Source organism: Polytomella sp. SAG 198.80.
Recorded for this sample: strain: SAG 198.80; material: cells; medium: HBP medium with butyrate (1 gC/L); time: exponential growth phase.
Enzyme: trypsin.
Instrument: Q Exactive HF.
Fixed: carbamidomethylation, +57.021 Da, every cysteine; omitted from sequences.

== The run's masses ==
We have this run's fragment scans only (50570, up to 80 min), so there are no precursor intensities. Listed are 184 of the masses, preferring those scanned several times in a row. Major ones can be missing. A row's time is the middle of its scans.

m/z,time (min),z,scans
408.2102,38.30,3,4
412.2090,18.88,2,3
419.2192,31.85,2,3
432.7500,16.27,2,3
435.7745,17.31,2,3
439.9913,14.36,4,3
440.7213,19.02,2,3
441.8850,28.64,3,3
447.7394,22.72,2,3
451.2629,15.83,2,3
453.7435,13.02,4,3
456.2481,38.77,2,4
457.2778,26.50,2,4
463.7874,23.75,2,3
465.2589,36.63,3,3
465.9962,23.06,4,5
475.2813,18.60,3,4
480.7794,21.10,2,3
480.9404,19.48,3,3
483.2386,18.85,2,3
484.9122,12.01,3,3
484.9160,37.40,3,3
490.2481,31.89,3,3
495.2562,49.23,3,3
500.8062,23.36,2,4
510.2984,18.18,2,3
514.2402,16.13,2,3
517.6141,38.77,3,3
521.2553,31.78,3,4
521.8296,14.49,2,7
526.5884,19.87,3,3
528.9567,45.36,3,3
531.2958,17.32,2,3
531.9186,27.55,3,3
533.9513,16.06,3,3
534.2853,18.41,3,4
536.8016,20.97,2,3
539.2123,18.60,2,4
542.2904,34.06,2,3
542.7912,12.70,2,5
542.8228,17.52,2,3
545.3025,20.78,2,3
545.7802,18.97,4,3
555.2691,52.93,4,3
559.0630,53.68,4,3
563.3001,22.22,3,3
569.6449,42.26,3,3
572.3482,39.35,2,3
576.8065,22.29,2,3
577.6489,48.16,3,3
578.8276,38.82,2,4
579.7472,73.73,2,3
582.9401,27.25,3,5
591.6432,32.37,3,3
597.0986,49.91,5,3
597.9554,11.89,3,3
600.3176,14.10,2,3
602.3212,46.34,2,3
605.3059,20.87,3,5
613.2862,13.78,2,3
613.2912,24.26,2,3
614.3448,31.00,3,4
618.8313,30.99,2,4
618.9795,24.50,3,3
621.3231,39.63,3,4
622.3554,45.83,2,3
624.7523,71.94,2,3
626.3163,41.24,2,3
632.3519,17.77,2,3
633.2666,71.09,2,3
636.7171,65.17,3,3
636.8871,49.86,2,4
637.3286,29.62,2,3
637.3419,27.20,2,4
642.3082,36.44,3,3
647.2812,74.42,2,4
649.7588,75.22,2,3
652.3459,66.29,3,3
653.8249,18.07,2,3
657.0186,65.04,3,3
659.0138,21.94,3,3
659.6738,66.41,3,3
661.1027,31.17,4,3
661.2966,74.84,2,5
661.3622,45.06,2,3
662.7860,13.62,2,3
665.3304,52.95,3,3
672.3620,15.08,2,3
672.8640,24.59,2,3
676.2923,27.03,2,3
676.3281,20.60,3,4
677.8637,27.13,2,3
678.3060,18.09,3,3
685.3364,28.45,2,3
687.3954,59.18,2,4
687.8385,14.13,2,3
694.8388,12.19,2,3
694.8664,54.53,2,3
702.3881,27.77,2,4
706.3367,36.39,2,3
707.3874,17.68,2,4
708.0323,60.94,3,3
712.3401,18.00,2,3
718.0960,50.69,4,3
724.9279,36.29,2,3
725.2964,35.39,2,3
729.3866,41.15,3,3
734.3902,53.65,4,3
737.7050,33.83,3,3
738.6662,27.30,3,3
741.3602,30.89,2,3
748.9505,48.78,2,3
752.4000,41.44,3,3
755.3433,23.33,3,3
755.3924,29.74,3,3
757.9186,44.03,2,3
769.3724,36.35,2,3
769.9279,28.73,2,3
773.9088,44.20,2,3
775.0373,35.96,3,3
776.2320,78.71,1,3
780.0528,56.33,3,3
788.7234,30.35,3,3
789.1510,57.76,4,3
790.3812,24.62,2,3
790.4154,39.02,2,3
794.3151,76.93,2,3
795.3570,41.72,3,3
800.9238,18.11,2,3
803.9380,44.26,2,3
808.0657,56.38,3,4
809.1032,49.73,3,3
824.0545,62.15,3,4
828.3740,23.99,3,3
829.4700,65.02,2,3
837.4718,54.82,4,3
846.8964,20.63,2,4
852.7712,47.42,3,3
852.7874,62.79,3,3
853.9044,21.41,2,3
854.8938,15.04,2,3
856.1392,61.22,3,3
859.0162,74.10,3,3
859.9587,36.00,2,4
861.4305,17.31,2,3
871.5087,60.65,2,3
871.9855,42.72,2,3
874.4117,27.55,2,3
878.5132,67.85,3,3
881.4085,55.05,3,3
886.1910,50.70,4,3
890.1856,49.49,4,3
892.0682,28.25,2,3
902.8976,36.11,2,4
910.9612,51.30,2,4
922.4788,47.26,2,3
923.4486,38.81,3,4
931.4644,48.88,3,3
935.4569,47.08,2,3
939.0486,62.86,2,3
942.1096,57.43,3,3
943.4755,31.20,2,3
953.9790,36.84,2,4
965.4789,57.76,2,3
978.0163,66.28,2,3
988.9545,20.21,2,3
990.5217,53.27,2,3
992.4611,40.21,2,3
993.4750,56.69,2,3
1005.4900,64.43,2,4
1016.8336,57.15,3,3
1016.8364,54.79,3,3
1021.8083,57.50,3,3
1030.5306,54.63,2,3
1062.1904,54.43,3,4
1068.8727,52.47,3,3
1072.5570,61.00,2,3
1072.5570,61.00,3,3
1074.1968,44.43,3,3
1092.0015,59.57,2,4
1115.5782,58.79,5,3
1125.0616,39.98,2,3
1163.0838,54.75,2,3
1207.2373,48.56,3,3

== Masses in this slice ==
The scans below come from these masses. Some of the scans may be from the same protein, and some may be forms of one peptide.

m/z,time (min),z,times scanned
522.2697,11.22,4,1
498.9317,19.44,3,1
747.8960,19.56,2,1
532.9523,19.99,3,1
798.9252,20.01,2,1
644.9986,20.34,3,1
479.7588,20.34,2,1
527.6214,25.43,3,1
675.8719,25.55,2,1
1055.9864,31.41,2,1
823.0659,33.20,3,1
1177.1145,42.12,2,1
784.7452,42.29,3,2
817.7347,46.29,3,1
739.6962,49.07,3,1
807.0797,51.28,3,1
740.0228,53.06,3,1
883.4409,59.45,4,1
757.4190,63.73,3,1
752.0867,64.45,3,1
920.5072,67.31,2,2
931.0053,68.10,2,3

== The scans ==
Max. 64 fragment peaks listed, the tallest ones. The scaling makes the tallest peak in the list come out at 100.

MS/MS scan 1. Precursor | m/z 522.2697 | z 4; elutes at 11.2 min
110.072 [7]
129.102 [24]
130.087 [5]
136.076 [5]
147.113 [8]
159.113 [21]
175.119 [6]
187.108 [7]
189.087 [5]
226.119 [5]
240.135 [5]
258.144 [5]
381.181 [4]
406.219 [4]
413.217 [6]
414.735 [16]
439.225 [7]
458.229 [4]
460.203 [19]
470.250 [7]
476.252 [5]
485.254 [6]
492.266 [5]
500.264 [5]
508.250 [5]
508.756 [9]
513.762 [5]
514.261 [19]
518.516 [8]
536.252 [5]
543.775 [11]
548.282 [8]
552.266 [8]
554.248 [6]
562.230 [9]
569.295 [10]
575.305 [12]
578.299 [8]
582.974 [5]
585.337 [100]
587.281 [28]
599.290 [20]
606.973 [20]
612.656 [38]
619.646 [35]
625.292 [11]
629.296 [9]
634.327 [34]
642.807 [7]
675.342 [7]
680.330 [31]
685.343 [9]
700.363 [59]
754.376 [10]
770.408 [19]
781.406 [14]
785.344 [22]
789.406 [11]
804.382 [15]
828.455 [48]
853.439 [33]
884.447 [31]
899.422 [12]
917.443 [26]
Best hit: SVILREM(+15.99)EEVNKQTHEK
Reliability: probable, 90%
Source protein: mitochondrial processing peptidase (PPAR00522_LOCUS13793, A0A7S0V6E6, Polytomella parva)
Fragment assignments:
884.45,y7
129.10,y1-H2O
159.11,a2
770.41,y6
514.26,y4
625.29,y5-NH3
552.27,b9²⁺
548.28,y9-NH3²⁺
147.11,y1
187.11,b2
110.07,H immonium
413.22,y3
258.14,y2-H2O
492.27,y8²⁺
130.09,y1-NH3

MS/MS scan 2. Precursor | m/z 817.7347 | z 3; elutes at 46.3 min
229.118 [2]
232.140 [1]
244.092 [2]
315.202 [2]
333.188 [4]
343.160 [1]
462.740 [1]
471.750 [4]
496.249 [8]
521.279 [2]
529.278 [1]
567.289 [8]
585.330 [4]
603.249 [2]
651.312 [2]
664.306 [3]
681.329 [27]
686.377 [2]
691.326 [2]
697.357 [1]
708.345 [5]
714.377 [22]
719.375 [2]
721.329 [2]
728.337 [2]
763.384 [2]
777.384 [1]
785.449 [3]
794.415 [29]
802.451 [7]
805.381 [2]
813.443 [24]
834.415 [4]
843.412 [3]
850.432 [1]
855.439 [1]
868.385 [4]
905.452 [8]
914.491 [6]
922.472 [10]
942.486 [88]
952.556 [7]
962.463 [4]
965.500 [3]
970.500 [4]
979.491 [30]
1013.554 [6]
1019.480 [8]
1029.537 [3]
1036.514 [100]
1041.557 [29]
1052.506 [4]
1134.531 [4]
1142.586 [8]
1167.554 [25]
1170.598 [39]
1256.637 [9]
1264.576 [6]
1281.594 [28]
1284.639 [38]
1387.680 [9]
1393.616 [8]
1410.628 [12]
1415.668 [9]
Best hit: TVRDLEVEVENMGGQLNAYTGR
Reliability: confident, 99%
Source protein: mitochondrial processing peptidase (PPAR00522_LOCUS13793, A0A7S0V6E6, Polytomella parva)
Fragment assignments:
1036.51,y10
942.49,b8
1170.60,b10
1284.64,b11
979.49,y9
1041.56,b9
794.42,y7
1281.59,y12
681.33,y6
1167.55,y11
813.44,b7
714.38,b6
1410.63,y13
922.47,y8
1256.64,a11
1387.68,a12
1415.67,b12
496.25,y4
905.45,y8-NH3
1019.48,y10-NH3
567.29,y5
1393.62,y13-NH3
914.49,a8
1013.55,a9
1264.58,y12-NH3
708.35,b12²⁺
962.46,y9-NH3
471.75,b8²⁺
333.19,y3
585.33,b5
664.31,y6-NH3
785.45,a7
728.34,b13-NH3²⁺
521.28,b9²⁺
686.38,a6
229.12,int DL
244.09,int EN
343.16,int VEN
777.38,y7-NH3
697.36,b6-NH3
232.14,y2
462.74,b8-H2O²⁺

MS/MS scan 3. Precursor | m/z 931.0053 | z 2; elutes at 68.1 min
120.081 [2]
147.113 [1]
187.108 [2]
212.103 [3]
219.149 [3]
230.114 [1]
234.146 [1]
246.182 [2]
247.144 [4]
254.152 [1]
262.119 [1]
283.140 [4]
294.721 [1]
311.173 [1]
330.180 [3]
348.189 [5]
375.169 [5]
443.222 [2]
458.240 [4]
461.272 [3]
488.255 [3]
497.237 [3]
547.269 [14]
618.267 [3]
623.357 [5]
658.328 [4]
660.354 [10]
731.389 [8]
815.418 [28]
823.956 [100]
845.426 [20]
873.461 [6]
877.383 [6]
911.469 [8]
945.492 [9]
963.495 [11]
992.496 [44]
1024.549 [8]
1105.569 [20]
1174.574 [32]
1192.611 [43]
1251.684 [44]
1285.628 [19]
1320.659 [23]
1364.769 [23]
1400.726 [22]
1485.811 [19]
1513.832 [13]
Best hit: DVPNAINILSDILLNSK with a sodium ion in place of a proton (+21.982 Da) (unlocalised)
Reliability: probable, 90%
Source protein: mitochondrial processing peptidase (PPAR00522_LOCUS13793, A0A7S0V6E6, Polytomella parva)
Fragment assignments:
823.96,y15²⁺
1251.68,y11
1174.57,b11
1364.77,y12
1400.73,b13
1513.83,b14
1024.55,y9
911.47,y8
348.19,y3
283.14,int PNA
212.10,int PN
461.27,y4
330.18,y3-H2O
497.24,b5
187.11,a2
234.15,y2
147.11,y1
311.17,int VPN

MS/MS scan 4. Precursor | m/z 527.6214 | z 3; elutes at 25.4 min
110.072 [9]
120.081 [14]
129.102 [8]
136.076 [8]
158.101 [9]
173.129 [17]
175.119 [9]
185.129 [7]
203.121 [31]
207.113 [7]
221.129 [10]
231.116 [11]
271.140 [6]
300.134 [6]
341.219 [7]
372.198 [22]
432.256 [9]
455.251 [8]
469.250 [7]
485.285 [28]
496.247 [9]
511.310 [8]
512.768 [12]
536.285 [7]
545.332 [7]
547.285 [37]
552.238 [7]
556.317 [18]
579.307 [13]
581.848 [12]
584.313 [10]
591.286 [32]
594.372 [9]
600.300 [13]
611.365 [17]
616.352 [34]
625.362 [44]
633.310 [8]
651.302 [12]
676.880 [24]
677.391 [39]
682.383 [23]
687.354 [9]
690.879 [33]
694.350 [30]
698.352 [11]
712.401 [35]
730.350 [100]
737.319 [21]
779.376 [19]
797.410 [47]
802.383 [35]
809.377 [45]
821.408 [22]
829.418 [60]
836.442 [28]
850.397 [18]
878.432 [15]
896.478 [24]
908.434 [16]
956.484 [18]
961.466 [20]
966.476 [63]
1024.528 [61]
Best hit: MVLAAAGAVDHDALVK
Reliability: probable, 90%
Source protein: mitochondrial processing peptidase (PPAR00522_LOCUS13793, A0A7S0V6E6, Polytomella parva)
Fragment assignments:
1024.53,y10
797.41,y7
203.12,a2
896.48,y8
682.38,y6
512.77,y10²⁺
231.12,b2
110.07,H immonium
129.10,y1-H2O
545.33,y5

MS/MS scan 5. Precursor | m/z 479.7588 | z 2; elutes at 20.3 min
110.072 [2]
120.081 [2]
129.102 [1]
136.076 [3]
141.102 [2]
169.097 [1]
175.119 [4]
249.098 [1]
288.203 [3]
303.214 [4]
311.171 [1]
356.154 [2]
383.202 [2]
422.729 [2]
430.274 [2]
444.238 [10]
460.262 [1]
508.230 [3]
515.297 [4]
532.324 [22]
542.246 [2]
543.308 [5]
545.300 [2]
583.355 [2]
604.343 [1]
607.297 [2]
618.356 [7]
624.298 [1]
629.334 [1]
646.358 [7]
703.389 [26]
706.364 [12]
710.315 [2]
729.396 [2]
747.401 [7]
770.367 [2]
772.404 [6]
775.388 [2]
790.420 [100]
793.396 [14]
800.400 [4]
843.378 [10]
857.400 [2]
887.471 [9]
Best hit: APSGNPFLR
Reliability: confident, 99%
Source protein: mitochondrial processing peptidase (PPAR00522_LOCUS13793, A0A7S0V6E6, Polytomella parva)
Fragment assignments:
790.42,y7
703.39,y6
532.32,y4
444.24,y8²⁺
887.47,y8
772.40,y7-H2O
175.12,y1
515.30,y4-NH3
288.20,y2
356.15,int PSGN
120.08,F immonium
141.10,a2
629.33,y5-NH3
169.10,b2

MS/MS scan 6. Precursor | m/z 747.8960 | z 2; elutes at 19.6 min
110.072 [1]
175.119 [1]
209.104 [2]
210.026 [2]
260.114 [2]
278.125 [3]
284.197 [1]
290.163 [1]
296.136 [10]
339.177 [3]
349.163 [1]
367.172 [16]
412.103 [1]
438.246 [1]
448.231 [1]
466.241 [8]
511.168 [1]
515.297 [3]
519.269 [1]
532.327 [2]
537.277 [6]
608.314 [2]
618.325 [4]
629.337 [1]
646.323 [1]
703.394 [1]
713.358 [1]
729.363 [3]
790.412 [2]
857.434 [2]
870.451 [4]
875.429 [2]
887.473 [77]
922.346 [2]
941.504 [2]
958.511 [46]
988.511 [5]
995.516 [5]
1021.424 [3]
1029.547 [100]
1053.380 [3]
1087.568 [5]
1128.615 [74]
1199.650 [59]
Compared with scan 5, the neutral mass is about 536.27 Da heavier. Shared peaks include that scan's y1, y4, y6 and y8.
Best hit: ASHAVAAPSGNPFLR
Reliability: confident, 99%
Source protein: mitochondrial processing peptidase (PPAR00522_LOCUS13793, A0A7S0V6E6, Polytomella parva)
Fragment assignments:
1029.55,y10
887.47,y8
1128.62,y11
1199.65,y12
958.51,y9
367.17,b4
296.14,b3
466.24,b5
537.28,b6
870.45,y8-NH3
515.30,y4-NH3
339.18,a4
278.13,b3-H2O
532.33,y4
608.31,b7
209.10,int HA
110.07,H immonium
519.27,b6-H2O
349.16,b4-H2O
629.34,y5-NH3
438.25,a5
175.12,y1
448.23,b5-H2O
703.39,y6

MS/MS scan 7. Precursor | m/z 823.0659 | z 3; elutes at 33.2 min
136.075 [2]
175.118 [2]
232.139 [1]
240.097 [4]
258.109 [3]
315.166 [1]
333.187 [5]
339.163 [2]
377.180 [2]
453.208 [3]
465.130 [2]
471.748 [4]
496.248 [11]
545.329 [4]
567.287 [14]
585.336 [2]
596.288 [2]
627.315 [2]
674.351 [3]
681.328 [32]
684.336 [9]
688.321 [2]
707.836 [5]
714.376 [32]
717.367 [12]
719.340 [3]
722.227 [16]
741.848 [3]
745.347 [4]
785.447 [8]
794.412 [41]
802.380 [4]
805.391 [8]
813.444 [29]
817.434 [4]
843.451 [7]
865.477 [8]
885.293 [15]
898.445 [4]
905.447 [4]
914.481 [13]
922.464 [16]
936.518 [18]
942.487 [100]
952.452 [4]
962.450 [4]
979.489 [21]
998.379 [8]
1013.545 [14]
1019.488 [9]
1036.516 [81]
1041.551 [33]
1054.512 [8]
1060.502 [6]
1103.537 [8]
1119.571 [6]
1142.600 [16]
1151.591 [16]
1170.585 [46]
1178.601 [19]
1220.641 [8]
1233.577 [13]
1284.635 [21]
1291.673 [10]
Relative to scan 2, this peptide measures about 15.99 Da heavier. Recurring here: that scan's y3, y4, y5, y6, y7, y8, y9 and y10.
Best hit: TVRDLEVEVENM(+15.99)GGQLNAYTGR
Reliability: confident, 99%
Source protein: mitochondrial processing peptidase (PPAR00522_LOCUS13793, A0A7S0V6E6, Polytomella parva)
Fragment assignments:
942.49,b8
1036.52,y10
1170.59,b10
794.41,y7
1041.55,b9
681.33,y6
714.38,b6
813.44,b7
1284.64,b11
979.49,y9
1142.60,a10
922.46,y8
567.29,y5
496.25,y4
1019.49,y10-NH3
785.45,a7
707.84,b12-NH3²⁺
333.19,y3
905.45,y8-NH3
471.75,b8²⁺
585.34,b5
175.12,y1
136.08,Y immonium
232.14,y2

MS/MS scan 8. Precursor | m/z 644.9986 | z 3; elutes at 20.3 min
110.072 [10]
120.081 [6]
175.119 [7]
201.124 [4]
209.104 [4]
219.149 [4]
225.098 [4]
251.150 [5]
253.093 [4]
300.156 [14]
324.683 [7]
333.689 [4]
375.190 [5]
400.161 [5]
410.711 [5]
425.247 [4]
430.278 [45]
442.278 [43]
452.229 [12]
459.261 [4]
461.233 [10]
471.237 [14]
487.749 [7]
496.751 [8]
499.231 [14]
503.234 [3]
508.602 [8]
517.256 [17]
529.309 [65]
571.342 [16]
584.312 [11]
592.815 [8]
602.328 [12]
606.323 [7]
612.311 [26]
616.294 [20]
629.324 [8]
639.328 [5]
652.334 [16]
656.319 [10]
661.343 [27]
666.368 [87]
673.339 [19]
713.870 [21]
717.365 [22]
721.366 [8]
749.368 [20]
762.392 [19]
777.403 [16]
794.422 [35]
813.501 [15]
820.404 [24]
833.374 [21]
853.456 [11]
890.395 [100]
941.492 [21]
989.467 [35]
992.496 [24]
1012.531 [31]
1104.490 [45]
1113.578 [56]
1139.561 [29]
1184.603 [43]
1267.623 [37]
Best hit: VFDHLHATAFQHSPLGR
Reliability: confident, 99%
Source protein: mitochondrial processing peptidase (PPAR00522_LOCUS13793, A0A7S0V6E6, Polytomella parva)
Fragment assignments:
666.37,y6
529.31,y5
1113.58,y10
442.28,y4
1184.60,y11
1267.62,b11
794.42,y7
1012.53,y9
1139.56,b10
661.34,y12²⁺
612.31,b5
992.50,b9
820.40,b7
941.49,y8
749.37,b6
777.40,y7-NH3
652.33,y12-H2O²⁺
499.23,b4
471.24,a4
452.23,b8-H2O²⁺
461.23,b8²⁺
110.07,H immonium
592.82,y11²⁺
496.75,b9²⁺
487.75,b9-H2O²⁺
324.68,y6-H2O²⁺
175.12,y1
120.08,F immonium
639.33,p-NH3³⁺
400.16,int FDH
375.19,b6²⁺
251.15,int HL
410.71,b7²⁺
219.15,a2
225.10,int HS
253.09,int DH
333.69,y6²⁺
425.25,y4-NH3
209.10,int HA
503.23,int DHLH

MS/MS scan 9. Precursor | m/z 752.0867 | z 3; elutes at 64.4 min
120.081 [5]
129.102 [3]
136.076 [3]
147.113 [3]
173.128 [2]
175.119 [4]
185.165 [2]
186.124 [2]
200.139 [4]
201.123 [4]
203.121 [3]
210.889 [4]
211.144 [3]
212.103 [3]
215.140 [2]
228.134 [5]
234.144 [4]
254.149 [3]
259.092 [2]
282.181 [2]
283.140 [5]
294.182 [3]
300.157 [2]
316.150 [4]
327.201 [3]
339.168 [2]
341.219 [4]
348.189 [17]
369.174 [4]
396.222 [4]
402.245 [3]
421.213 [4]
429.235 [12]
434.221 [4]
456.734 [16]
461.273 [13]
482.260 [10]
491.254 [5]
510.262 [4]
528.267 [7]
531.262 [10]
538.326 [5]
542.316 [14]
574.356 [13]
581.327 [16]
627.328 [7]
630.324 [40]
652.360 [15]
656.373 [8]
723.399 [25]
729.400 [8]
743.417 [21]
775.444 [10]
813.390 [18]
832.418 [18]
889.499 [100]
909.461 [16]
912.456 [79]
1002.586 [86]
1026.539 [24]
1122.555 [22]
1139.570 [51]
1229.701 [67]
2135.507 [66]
Against scan 3, this peptide measures about 393.24 Da heavier. The peaks in common include scan 3's y1, y2, y3 and y4.
Best hit: VMGKDVPNAINILSDILLNSK
Reliability: confident, 99%
Source protein: mitochondrial processing peptidase (PPAR00522_LOCUS13793, A0A7S0V6E6, Polytomella parva)
Fragment assignments:
889.50,y8
1002.59,y9
912.46,b9
1229.70,y11
1139.57,b11
630.32,b6
1122.56,b11-NH3
348.19,y3
456.73,b9²⁺
574.36,y5
461.27,y4
429.24,int ILSD
531.26,b5
656.37,y18³⁺
283.14,int PNA
228.13,int IN
201.12,int LS
421.21,b8²⁺
341.22,int INI
396.22,int PNAI
200.14,int IN-CO
316.15,int LSD
234.14,y2
203.12,a2
129.10,y1-H2O
212.10,int PN
147.11,y1
173.13,int LS-CO
186.12,int GK

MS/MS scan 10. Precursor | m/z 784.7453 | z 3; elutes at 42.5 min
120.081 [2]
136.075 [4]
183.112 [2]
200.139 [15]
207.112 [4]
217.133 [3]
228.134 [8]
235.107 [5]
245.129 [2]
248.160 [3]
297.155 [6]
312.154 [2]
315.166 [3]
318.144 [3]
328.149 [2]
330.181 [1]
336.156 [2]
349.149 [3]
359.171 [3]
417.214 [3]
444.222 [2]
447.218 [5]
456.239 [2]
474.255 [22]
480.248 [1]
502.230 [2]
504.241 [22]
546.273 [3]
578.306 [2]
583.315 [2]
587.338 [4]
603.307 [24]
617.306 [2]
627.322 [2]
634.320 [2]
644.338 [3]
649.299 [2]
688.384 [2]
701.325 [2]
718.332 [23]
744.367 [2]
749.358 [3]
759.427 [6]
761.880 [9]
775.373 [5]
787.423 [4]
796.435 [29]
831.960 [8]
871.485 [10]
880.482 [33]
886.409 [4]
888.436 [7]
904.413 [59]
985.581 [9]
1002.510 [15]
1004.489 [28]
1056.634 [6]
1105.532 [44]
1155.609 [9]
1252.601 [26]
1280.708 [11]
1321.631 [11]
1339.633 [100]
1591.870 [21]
Best hit: YANPFPAPVDHSALLATLPETK
Reliability: confident, 99%
Source protein: mitochondrial processing peptidase (PPAR00522_LOCUS13793, A0A7S0V6E6, Polytomella parva)
Fragment assignments:
880.48,y17²⁺
796.44,y15²⁺
474.26,y4
1591.87,y15
1280.71,y12
871.49,y17-H2O²⁺
985.58,y9
831.96,y16²⁺
1056.63,y10
759.43,y7
235.11,b2
787.42,y15-H2O²⁺
136.08,Y immonium
207.11,a2
587.34,y5
349.15,b3
248.16,y2
359.17,int NPF
688.38,y6
456.24,y4-H2O
617.31,int PAPVDH
120.08,F immonium
328.15,int PET
312.15,int PVD

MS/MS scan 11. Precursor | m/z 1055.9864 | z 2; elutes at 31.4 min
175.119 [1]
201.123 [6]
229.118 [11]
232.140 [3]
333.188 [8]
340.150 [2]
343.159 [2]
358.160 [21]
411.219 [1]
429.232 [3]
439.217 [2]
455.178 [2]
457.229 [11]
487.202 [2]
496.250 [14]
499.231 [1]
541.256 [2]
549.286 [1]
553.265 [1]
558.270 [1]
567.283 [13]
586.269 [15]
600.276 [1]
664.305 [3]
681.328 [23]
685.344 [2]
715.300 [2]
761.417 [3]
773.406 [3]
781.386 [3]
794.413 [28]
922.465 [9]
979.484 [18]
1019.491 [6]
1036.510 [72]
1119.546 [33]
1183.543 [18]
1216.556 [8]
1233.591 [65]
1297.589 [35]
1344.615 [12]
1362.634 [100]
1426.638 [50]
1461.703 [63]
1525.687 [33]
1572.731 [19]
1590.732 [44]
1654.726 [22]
Compared with scan 7, this peptide measures about 356.22 Da lighter. The peaks in common include that scan's y3, y4, y5, y6, y7, y8, y9 and y10. Shifted by that mass: scan 7's b5 to 229.12 (b2 here), b6 to 358.16 (b3 here), b7 to 457.23 (b4 here), b8 to 586.27 (b5 here), b9 to 685.34 (b6 here).
Best hit: DLEVEVENM(+15.99)GGQLNAYTGR
Reliability: confident, 99%
Source protein: mitochondrial processing peptidase (PPAR00522_LOCUS13793, A0A7S0V6E6, Polytomella parva)
Fragment assignments:
1362.63,y13-CH4SO
1036.51,y10
1233.59,y12-CH4SO
1461.70,y14-CH4SO
1426.64,y13
1297.59,y12
1119.55,y11-CH4SO
1525.69,y14
794.41,y7
681.33,y6
1654.73,y15
358.16,b3
979.48,y9
1183.54,y11
586.27,b5
496.25,y4
567.28,y5
457.23,b4
229.12,b2
922.47,y8
333.19,y3
201.12,a2
1019.49,y10-NH3
232.14,y2
664.31,y6-NH3
429.23,a4
340.15,b3-H2O
685.34,b6
343.16,int VEN
439.22,b4-H2O
549.29,y5-H2O
175.12,y1

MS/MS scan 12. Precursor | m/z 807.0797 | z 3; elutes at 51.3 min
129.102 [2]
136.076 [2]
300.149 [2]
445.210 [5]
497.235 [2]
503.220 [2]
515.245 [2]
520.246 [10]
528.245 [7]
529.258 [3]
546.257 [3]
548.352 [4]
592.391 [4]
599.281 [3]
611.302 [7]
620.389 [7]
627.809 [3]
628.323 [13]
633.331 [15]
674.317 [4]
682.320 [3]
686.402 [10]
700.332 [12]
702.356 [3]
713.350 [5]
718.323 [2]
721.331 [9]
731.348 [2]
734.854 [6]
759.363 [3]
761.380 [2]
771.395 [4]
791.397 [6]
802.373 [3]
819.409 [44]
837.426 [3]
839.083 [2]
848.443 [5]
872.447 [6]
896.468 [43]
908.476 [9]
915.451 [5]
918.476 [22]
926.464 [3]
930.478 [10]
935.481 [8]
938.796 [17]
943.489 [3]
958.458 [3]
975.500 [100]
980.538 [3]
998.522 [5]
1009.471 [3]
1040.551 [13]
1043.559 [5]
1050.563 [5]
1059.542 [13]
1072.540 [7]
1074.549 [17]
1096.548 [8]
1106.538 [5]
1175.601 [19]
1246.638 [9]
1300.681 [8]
Best hit: VATENIPFAETATVGVWINSGSR
Reliability: confident, 99%
Source protein: mitochondrial processing peptidase (PPAR00522_LOCUS13793, A0A7S0V6E6, Polytomella parva)
Fragment assignments:
975.50,y9
819.41,y7
896.47,y17²⁺
918.48,y8
1175.60,y11
1074.55,y10
633.33,y6
628.32,b6
520.25,y5
1246.64,y12
1072.54,b10
611.30,b6-NH3
872.45,b8
445.21,int PFAE
943.49,b9
546.26,int PFAET
958.46,y9-NH3
802.37,y7-NH3
926.46,b9-NH3
497.24,b5-H2O
515.25,b5
503.22,y5-NH3

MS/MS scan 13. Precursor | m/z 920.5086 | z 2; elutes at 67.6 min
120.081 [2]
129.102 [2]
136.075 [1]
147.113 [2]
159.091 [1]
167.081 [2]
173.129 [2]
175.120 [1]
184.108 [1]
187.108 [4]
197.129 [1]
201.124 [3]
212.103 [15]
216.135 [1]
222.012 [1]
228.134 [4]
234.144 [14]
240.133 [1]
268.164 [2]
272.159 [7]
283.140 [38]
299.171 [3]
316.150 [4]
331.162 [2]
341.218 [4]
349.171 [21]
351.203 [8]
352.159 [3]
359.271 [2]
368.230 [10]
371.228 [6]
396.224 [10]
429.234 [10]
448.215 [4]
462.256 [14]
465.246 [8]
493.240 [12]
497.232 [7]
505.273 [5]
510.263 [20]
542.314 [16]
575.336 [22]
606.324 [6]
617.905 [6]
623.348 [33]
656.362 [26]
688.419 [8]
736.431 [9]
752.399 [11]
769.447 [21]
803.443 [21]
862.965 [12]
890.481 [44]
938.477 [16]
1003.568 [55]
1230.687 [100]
Relative to scan 3, the neutral mass is about 20.99 Da lighter. Shared peaks include scan 3's b5, y1 and y2. Moved by the same mass: scan 3's y8 to 890.48, y9 to 1003.57, y11 to 1230.69.
Best hit: DVPNAINILSDILLN(+0.98)SK
Reliability: confident, 99%
Source protein: mitochondrial processing peptidase (PPAR00522_LOCUS13793, A0A7S0V6E6, Polytomella parva)
Fragment assignments:
1230.69,y11
1003.57,y9
890.48,y8
283.14,int PNA
623.35,int PNAINI
575.34,y5
803.44,y7
349.17,y3
510.26,int PNAIN
212.10,int PN
462.26,y4
234.14,y2
396.22,int PNAI
429.23,int ILSD
688.42,y6
497.23,b5
228.13,int IN
341.22,int INI
316.15,int LSD
187.11,a2
201.12,int LS
299.17,int NAI
331.16,y3-H2O
129.10,y1-H2O
173.13,int LS-CO
147.11,y1
184.11,int PN-CO
216.14,y2-H2O
197.13,int VP

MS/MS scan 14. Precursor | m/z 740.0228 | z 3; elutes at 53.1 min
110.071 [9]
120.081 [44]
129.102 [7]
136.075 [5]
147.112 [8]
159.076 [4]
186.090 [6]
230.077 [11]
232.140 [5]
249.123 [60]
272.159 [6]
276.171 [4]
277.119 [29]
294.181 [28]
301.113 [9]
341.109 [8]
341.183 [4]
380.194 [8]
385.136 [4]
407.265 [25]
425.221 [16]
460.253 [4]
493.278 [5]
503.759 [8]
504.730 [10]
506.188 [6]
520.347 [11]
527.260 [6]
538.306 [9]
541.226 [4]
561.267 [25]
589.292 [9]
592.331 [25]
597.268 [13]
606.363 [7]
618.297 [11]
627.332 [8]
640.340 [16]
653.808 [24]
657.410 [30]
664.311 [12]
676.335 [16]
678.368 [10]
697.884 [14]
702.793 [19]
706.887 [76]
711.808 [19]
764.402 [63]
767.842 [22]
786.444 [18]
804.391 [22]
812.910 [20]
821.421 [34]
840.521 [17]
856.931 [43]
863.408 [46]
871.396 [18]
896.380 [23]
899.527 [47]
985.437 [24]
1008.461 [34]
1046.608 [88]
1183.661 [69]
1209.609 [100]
Best hit: FENDANN(+0.98)GTAHFLEHLLFK
Reliability: confident, 98%
Source protein: mitochondrial processing peptidase (PPAR00522_LOCUS13793, A0A7S0V6E6, Polytomella parva)
Fragment assignments:
1046.61,y8
706.89,y12²⁺
1183.66,y9
764.40,y13²⁺
249.12,a2
899.53,y7
120.08,F immonium
856.93,y15²⁺
821.42,y14²⁺
657.41,y5
277.12,b2
294.18,y2
592.33,y9²⁺
407.27,y3
812.91,y14-NH3²⁺
786.44,y6
697.88,y12-H2O²⁺
230.08,int ND
520.35,y4
678.37,y11²⁺
301.11,int NDA
110.07,H immonium
147.11,y1
380.19,int LEH
129.10,y1-H2O
527.26,int HFLE
506.19,b4
493.28,int LEHL
159.08,int GT
276.17,y2-H2O

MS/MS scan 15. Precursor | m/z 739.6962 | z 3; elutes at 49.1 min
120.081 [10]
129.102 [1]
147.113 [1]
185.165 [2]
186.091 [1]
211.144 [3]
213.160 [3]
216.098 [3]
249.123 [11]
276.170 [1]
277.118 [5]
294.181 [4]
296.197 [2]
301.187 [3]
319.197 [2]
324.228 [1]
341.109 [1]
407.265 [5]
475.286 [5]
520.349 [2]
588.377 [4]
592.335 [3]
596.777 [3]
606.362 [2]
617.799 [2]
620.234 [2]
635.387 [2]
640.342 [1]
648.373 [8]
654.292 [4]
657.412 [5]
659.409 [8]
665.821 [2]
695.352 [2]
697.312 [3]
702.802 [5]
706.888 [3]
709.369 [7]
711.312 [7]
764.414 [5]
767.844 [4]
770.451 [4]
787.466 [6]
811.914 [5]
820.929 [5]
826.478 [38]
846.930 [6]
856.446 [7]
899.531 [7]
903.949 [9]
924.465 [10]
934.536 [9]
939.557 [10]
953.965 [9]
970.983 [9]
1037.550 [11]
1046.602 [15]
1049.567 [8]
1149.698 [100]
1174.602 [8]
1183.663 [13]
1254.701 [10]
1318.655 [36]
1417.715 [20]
Relative to scan 14, the neutral mass is about 0.98 Da lighter. The peaks in common include scan 14's y3, y4, y5, y7, y8, y9, y9²⁺ and y12²⁺. Moved by the same mass, divided by the ion's charge: scan 14's y14²⁺ to 820.93, y15²⁺ to 856.45.
Best hit: FENDANNGTAHFLEHLLFK
Reliability: confident, 99%
Source protein: mitochondrial processing peptidase (PPAR00522_LOCUS13793, A0A7S0V6E6, Polytomella parva)
Fragment assignments:
1046.60,y8
1183.66,y9
249.12,a2
1254.70,y10
120.08,F immonium
970.98,y17²⁺
899.53,y7
856.45,y15²⁺
277.12,b2
820.93,y14²⁺
657.41,y5
407.27,y3
294.18,y2
592.34,y9²⁺
706.89,y12²⁺
520.35,y4
147.11,y1
276.17,y2-H2O
129.10,y1-H2O

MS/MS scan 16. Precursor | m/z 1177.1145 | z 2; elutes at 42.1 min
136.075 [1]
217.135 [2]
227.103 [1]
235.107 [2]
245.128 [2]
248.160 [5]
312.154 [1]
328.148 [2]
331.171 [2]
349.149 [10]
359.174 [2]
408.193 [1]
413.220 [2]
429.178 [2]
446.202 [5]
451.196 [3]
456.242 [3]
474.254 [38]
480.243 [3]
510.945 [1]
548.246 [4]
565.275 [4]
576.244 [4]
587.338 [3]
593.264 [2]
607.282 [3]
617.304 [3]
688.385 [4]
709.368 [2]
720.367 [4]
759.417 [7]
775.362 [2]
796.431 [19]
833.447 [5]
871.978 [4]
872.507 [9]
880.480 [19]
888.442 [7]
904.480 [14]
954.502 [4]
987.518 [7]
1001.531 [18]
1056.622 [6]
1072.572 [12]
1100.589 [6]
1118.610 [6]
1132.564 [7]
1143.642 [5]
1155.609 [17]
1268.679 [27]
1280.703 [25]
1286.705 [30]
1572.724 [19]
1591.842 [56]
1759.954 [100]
Best hit: YANPFPAPVDHSALLATLPETK picked at isotope +1
Reliability: confident, 99%
Source protein: mitochondrial processing peptidase (PPAR00522_LOCUS13793, A0A7S0V6E6, Polytomella parva)
Fragment assignments:
1759.95,y17
474.25,y4
796.43,y15²⁺
880.48,y17²⁺
349.15,b3
872.51,y8
759.42,y7
1056.62,y10
248.16,y2
446.20,b4
565.28,a5
576.24,b5-NH3
688.39,y6
617.30,int PAPVDH
456.24,y4-H2O
587.34,y5
607.28,int PVDHSA
480.24,int PAPVD
235.11,b2
328.15,int PET
429.18,b4-NH3
413.22,int PFPA
593.26,b5
245.13,int PF
217.14,int PF-CO
227.10,int PE
312.15,int PVD
136.08,Y immonium

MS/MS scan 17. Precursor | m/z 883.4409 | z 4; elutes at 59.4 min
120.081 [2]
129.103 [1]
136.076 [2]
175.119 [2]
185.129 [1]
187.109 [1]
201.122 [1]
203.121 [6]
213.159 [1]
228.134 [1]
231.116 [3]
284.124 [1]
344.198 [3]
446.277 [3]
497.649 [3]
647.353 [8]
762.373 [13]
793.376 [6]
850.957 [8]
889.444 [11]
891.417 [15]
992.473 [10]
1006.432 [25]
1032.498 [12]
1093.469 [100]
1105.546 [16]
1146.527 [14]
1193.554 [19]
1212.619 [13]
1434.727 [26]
Best hit: MVLAAAGAVDHDALVKLAESAFGTVSDEDNSTAVR
Reliability: probable, 90%
Source protein: mitochondrial processing peptidase (PPAR00522_LOCUS13793, A0A7S0V6E6, Polytomella parva)
Fragment assignments:
1093.47,y10
1434.73,b15
1006.43,y9
891.42,y8
762.37,y7
647.35,y6
203.12,a2
231.12,b2
446.28,y4
344.20,b3
120.08,F immonium
175.12,y1
201.12,int TV
187.11,int VS
213.16,int VL
185.13,int LA
228.13,int GAV

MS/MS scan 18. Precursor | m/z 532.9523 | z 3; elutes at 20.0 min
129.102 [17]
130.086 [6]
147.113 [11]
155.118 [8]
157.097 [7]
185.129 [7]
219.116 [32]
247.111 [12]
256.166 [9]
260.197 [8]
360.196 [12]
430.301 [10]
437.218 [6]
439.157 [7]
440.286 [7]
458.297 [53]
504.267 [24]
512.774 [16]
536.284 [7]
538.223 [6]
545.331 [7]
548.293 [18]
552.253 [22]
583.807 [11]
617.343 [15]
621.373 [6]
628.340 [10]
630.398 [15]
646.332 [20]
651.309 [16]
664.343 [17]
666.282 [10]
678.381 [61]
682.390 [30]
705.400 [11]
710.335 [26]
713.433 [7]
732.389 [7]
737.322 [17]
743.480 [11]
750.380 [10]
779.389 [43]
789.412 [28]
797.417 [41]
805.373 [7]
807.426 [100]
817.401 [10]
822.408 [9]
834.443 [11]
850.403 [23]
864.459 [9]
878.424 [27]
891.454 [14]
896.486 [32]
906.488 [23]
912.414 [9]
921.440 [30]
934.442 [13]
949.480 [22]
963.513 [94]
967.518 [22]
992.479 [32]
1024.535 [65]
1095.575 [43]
Compared with scan 4, this peptide measures about 15.99 Da heavier. Shared peaks include that scan's y5, y6, y7, y8, y10 and y10²⁺. Moved by the same mass: scan 4's b2 to 247.11.
Best hit: M(+15.99)VLAAAGAVDHDALVK
Reliability: confident, 99%
Source protein: mitochondrial processing peptidase (PPAR00522_LOCUS13793, A0A7S0V6E6, Polytomella parva)
Fragment assignments:
1024.54,y10
1095.58,y11
797.42,y7
896.49,y8
219.12,a2
682.39,y6
504.27,y10-NH3²⁺
967.52,y9
548.29,y11²⁺
129.10,y1-H2O
512.77,y10²⁺
247.11,b2
360.20,b3
147.11,y1
583.81,y12²⁺
430.30,y4
256.17,int LAA
545.33,y5
439.16,int DHDA
130.09,y1-NH3
437.22,int HDAL

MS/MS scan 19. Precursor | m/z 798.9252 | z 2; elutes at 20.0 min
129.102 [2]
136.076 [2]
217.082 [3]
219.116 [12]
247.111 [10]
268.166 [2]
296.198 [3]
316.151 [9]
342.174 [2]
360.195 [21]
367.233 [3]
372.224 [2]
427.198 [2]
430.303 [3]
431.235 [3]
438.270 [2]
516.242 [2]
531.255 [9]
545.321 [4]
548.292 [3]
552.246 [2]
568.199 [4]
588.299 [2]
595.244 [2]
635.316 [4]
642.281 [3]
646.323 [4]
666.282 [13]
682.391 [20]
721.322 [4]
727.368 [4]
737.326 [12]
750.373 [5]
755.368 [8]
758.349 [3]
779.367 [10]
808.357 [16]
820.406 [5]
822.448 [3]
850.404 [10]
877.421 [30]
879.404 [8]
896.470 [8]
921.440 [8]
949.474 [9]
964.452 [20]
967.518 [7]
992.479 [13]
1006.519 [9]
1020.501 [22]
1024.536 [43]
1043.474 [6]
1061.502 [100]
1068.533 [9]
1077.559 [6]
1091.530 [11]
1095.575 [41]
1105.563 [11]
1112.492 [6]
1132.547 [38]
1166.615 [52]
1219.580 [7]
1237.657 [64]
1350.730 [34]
Same neutral mass as scan 18, in a different charge state and at about the same time. Shared peaks include that scan's y4, y5, y6, y8, y9, y10, y11 and y11²⁺.
Best hit: M(+15.99)VLAAAGAVDHDALVK
Reliability: confident, 99%
Source protein: mitochondrial processing peptidase (PPAR00522_LOCUS13793, A0A7S0V6E6, Polytomella parva)
Fragment assignments:
1237.66,y13
1166.62,y12
1024.54,y10
1095.58,y11
1350.73,y14
360.20,b3
682.39,y6
219.12,a2
247.11,b2
1006.52,y10-H2O
896.47,y8
967.52,y9
1077.56,y11-H2O
545.32,y5
296.20,b3-CH4SO
548.29,y11²⁺
367.23,b4-CH4SO
430.30,y4
431.24,b4
438.27,b5-CH4SO
129.10,y1-H2O
Apparently also in the isolation window: TDVFAPSGGGASQLCK [z=2] - b2 217.08, b3 316.15, y5 635.32, y9 877.42, y10 964.45, y11 1061.50, y12 1132.55

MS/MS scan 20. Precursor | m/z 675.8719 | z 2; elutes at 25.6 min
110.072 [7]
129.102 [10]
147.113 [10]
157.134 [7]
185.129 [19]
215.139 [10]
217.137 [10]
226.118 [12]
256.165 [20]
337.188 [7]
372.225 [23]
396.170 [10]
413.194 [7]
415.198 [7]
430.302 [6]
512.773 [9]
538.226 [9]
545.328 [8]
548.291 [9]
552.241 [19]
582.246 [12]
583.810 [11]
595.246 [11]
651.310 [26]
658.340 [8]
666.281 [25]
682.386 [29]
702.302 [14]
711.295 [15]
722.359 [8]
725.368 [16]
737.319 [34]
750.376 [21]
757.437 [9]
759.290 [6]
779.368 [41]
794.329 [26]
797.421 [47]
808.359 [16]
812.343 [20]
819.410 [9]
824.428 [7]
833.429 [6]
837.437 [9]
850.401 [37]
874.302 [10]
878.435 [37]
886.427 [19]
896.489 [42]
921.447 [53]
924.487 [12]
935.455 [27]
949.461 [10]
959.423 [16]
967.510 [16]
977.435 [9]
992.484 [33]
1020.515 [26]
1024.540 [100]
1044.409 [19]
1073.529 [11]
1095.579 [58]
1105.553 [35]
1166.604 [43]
Against scan 4, the neutral mass is about 230.11 Da lighter. Recurring here: that scan's y5, y6, y7, y8, y10 and y10²⁺.
Best hit: LAAAGAVDHDALVK
Reliability: confident, 99%
Source protein: mitochondrial processing peptidase (PPAR00522_LOCUS13793, A0A7S0V6E6, Polytomella parva)
Fragment assignments:
1024.54,y10
1095.58,y11
921.45,b10
797.42,y7
1166.60,y12
896.49,y8
1105.55,b12
992.48,b11
682.39,y6
256.17,b3
185.13,b2
967.51,y9
583.81,y12²⁺
129.10,y1-H2O
147.11,y1
548.29,y11²⁺
512.77,y10²⁺
545.33,y5
157.13,a2
110.07,H immonium
430.30,y4

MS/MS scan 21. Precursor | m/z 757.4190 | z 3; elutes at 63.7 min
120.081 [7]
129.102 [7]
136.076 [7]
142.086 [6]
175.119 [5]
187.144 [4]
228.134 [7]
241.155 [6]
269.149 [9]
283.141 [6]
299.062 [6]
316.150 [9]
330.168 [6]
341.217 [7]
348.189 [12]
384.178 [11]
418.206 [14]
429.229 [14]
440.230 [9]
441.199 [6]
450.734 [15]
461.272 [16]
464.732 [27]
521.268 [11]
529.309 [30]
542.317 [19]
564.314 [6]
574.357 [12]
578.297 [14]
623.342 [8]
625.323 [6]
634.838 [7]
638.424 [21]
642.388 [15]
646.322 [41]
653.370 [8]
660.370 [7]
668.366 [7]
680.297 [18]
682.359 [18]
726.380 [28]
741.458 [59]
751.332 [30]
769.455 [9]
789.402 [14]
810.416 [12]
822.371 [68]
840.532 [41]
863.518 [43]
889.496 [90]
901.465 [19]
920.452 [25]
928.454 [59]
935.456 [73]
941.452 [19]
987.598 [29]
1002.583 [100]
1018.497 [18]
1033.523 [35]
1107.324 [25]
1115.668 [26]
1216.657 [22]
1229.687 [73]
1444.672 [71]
Against scan 9, the neutral mass is about 16.00 Da heavier. The peaks in common include scan 9's y3, y4, y5, y8 and y9. Moved by the same mass, divided by the ion's charge: that scan's b6 to 646.32, b9 to 928.45, b9²⁺ to 464.73.
Best hit: VM(+15.99)GKDVPNAINILSDILLNSK
Reliability: probable, 90%
Source protein: mitochondrial processing peptidase (PPAR00522_LOCUS13793, A0A7S0V6E6, Polytomella parva)
Fragment assignments:
1002.58,y9
889.50,y8
928.45,b9
646.32,b6
726.38,b14-NH3²⁺
464.73,b9²⁺
1115.67,y10
461.27,y4
578.30,b11²⁺
574.36,y5
348.19,y3
521.27,b10²⁺
316.15,int LSD
129.10,y1-H2O
341.22,int INI
634.84,b12²⁺
283.14,int PNA

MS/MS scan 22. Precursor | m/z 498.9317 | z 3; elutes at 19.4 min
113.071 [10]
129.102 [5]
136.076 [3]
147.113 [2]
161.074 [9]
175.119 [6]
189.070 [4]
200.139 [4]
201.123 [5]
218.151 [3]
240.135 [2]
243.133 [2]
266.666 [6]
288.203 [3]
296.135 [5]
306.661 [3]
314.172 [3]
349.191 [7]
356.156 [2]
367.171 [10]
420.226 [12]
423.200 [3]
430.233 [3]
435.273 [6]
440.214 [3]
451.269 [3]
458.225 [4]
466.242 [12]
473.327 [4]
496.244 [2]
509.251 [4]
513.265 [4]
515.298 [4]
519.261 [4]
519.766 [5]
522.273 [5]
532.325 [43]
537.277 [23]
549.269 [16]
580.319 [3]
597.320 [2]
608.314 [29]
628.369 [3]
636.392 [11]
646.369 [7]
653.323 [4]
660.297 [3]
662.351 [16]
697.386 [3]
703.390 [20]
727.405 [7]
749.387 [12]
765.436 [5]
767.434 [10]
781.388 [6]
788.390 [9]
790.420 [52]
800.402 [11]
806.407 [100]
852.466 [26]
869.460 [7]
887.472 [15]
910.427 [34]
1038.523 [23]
Same neutral mass as scan 6, at another charge and at about the same time. Shared peaks include that scan's b4, b5, b6, b7, y1, y4, y6 and y8.
Best hit: ASHAVAAPSGNPFLR
Reliability: confident, 99%
Source protein: mitochondrial processing peptidase (PPAR00522_LOCUS13793, A0A7S0V6E6, Polytomella parva)
Fragment assignments:
790.42,y7
532.33,y4
608.31,b7
537.28,b6
703.39,y6
887.47,y8
466.24,b5
367.17,b4
646.37,y5
869.46,y8-H2O
435.27,y3
175.12,y1
266.67,y4²⁺
296.14,b3
515.30,y4-NH3
519.26,b6-H2O
288.20,y2
580.32,a7
356.16,int PSGN
240.14,int AAP

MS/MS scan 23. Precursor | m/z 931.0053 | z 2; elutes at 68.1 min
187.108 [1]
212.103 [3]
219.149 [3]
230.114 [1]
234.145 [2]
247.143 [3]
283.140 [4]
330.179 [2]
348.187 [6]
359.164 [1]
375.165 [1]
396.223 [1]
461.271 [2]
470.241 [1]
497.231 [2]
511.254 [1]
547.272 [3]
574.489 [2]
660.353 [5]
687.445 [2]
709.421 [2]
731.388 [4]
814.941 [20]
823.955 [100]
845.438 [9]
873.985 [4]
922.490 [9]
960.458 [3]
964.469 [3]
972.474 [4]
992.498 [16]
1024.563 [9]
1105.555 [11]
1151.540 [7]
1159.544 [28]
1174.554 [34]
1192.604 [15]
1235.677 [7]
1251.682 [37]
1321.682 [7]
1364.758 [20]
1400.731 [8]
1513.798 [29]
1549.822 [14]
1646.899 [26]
The same precursor as scan 3 and at about the same time. The peaks in common include scan 3's b13, y2, y3, y4, y9, y11, y12 and y15²⁺.
Best hit: DVPNAINILSDILLNSK + a sodium ion in place of a proton (+21.982 Da) (site open)
Reliability: probable, 90%
Source protein: mitochondrial processing peptidase (PPAR00522_LOCUS13793, A0A7S0V6E6, Polytomella parva)
Fragment assignments:
823.96,y15²⁺
1251.68,y11
1174.55,b11
1513.80,b14
1646.90,y15
1364.76,y12
814.94,y15-H2O²⁺
1549.82,y14
922.49,p-NH3²⁺
1024.56,y9
1400.73,b13
348.19,y3
283.14,int PNA
212.10,int PN
461.27,y4
234.15,y2
687.45,y6
497.23,b5
330.18,y3-H2O
187.11,a2
396.22,int PNAI

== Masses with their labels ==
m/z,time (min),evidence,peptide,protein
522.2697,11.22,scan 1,SVILREM(+15.99)EEVNKQTHEK,mitochondrial processing peptidase (A0A7S0V6E6)
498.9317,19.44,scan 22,ASHAVAAPSGNPFLR,mitochondrial processing peptidase (A0A7S0V6E6)
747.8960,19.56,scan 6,ASHAVAAPSGNPFLR,mitochondrial processing peptidase (A0A7S0V6E6)
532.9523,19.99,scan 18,M(+15.99)VLAAAGAVDHDALVK,mitochondrial processing peptidase (A0A7S0V6E6)
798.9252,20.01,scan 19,M(+15.99)VLAAAGAVDHDALVK,mitochondrial processing peptidase (A0A7S0V6E6)
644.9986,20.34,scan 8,VFDHLHATAFQHSPLGR,mitochondrial processing peptidase (A0A7S0V6E6)
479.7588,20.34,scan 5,APSGNPFLR,mitochondrial processing peptidase (A0A7S0V6E6)
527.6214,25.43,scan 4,MVLAAAGAVDHDALVK,mitochondrial processing peptidase (A0A7S0V6E6)
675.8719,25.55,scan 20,LAAAGAVDHDALVK,mitochondrial processing peptidase (A0A7S0V6E6)
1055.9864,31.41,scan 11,DLEVEVENM(+15.99)GGQLNAYTGR,mitochondrial processing peptidase (A0A7S0V6E6)
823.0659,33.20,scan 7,TVRDLEVEVENM(+15.99)GGQLNAYTGR,mitochondrial processing peptidase (A0A7S0V6E6)
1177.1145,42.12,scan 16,YANPFPAPVDHSALLATLPETK picked at isotope +1,mitochondrial processing peptidase (A0A7S0V6E6)
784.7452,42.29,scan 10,YANPFPAPVDHSALLATLPETK,mitochondrial processing peptidase (A0A7S0V6E6)
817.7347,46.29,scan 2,TVRDLEVEVENMGGQLNAYTGR,mitochondrial processing peptidase (A0A7S0V6E6)
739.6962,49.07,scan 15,FENDANNGTAHFLEHLLFK,mitochondrial processing peptidase (A0A7S0V6E6)
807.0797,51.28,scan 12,VATENIPFAETATVGVWINSGSR,mitochondrial processing peptidase (A0A7S0V6E6)
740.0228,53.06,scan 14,FENDANN(+0.98)GTAHFLEHLLFK,mitochondrial processing peptidase (A0A7S0V6E6)
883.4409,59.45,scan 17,MVLAAAGAVDHDALVKLAESAFGTVSDEDNSTAVR,mitochondrial processing peptidase (A0A7S0V6E6)
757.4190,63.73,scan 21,VM(+15.99)GKDVPNAINILSDILLNSK,mitochondrial processing peptidase (A0A7S0V6E6)
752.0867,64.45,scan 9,VMGKDVPNAINILSDILLNSK,mitochondrial processing peptidase (A0A7S0V6E6)
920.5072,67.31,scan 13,DVPNAINILSDILLN(+0.98)SK,mitochondrial processing peptidase (A0A7S0V6E6)
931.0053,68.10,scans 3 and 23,"DVPNAINILSDILLNSK and a sodium ion in place of a proton (+21.982 Da), position not fixed by the fragments",mitochondrial processing peptidase (A0A7S0V6E6)

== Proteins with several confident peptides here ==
- Scans 1, 2, 3, 4, 5, 6, 7, 8, 9, 10, 11, 12, 13, 14, 15, 16, 17, 18, 19, 20, 21, 22 and 23: 14 peptides of mitochondrial processing peptidase (PPAR00522_LOCUS13793, A0A7S0V6E6, Polytomella parva). These scans cover residues 23-59, 69-110, 116-137, 146-166, 177-210 and 240-274 of its 494 residues.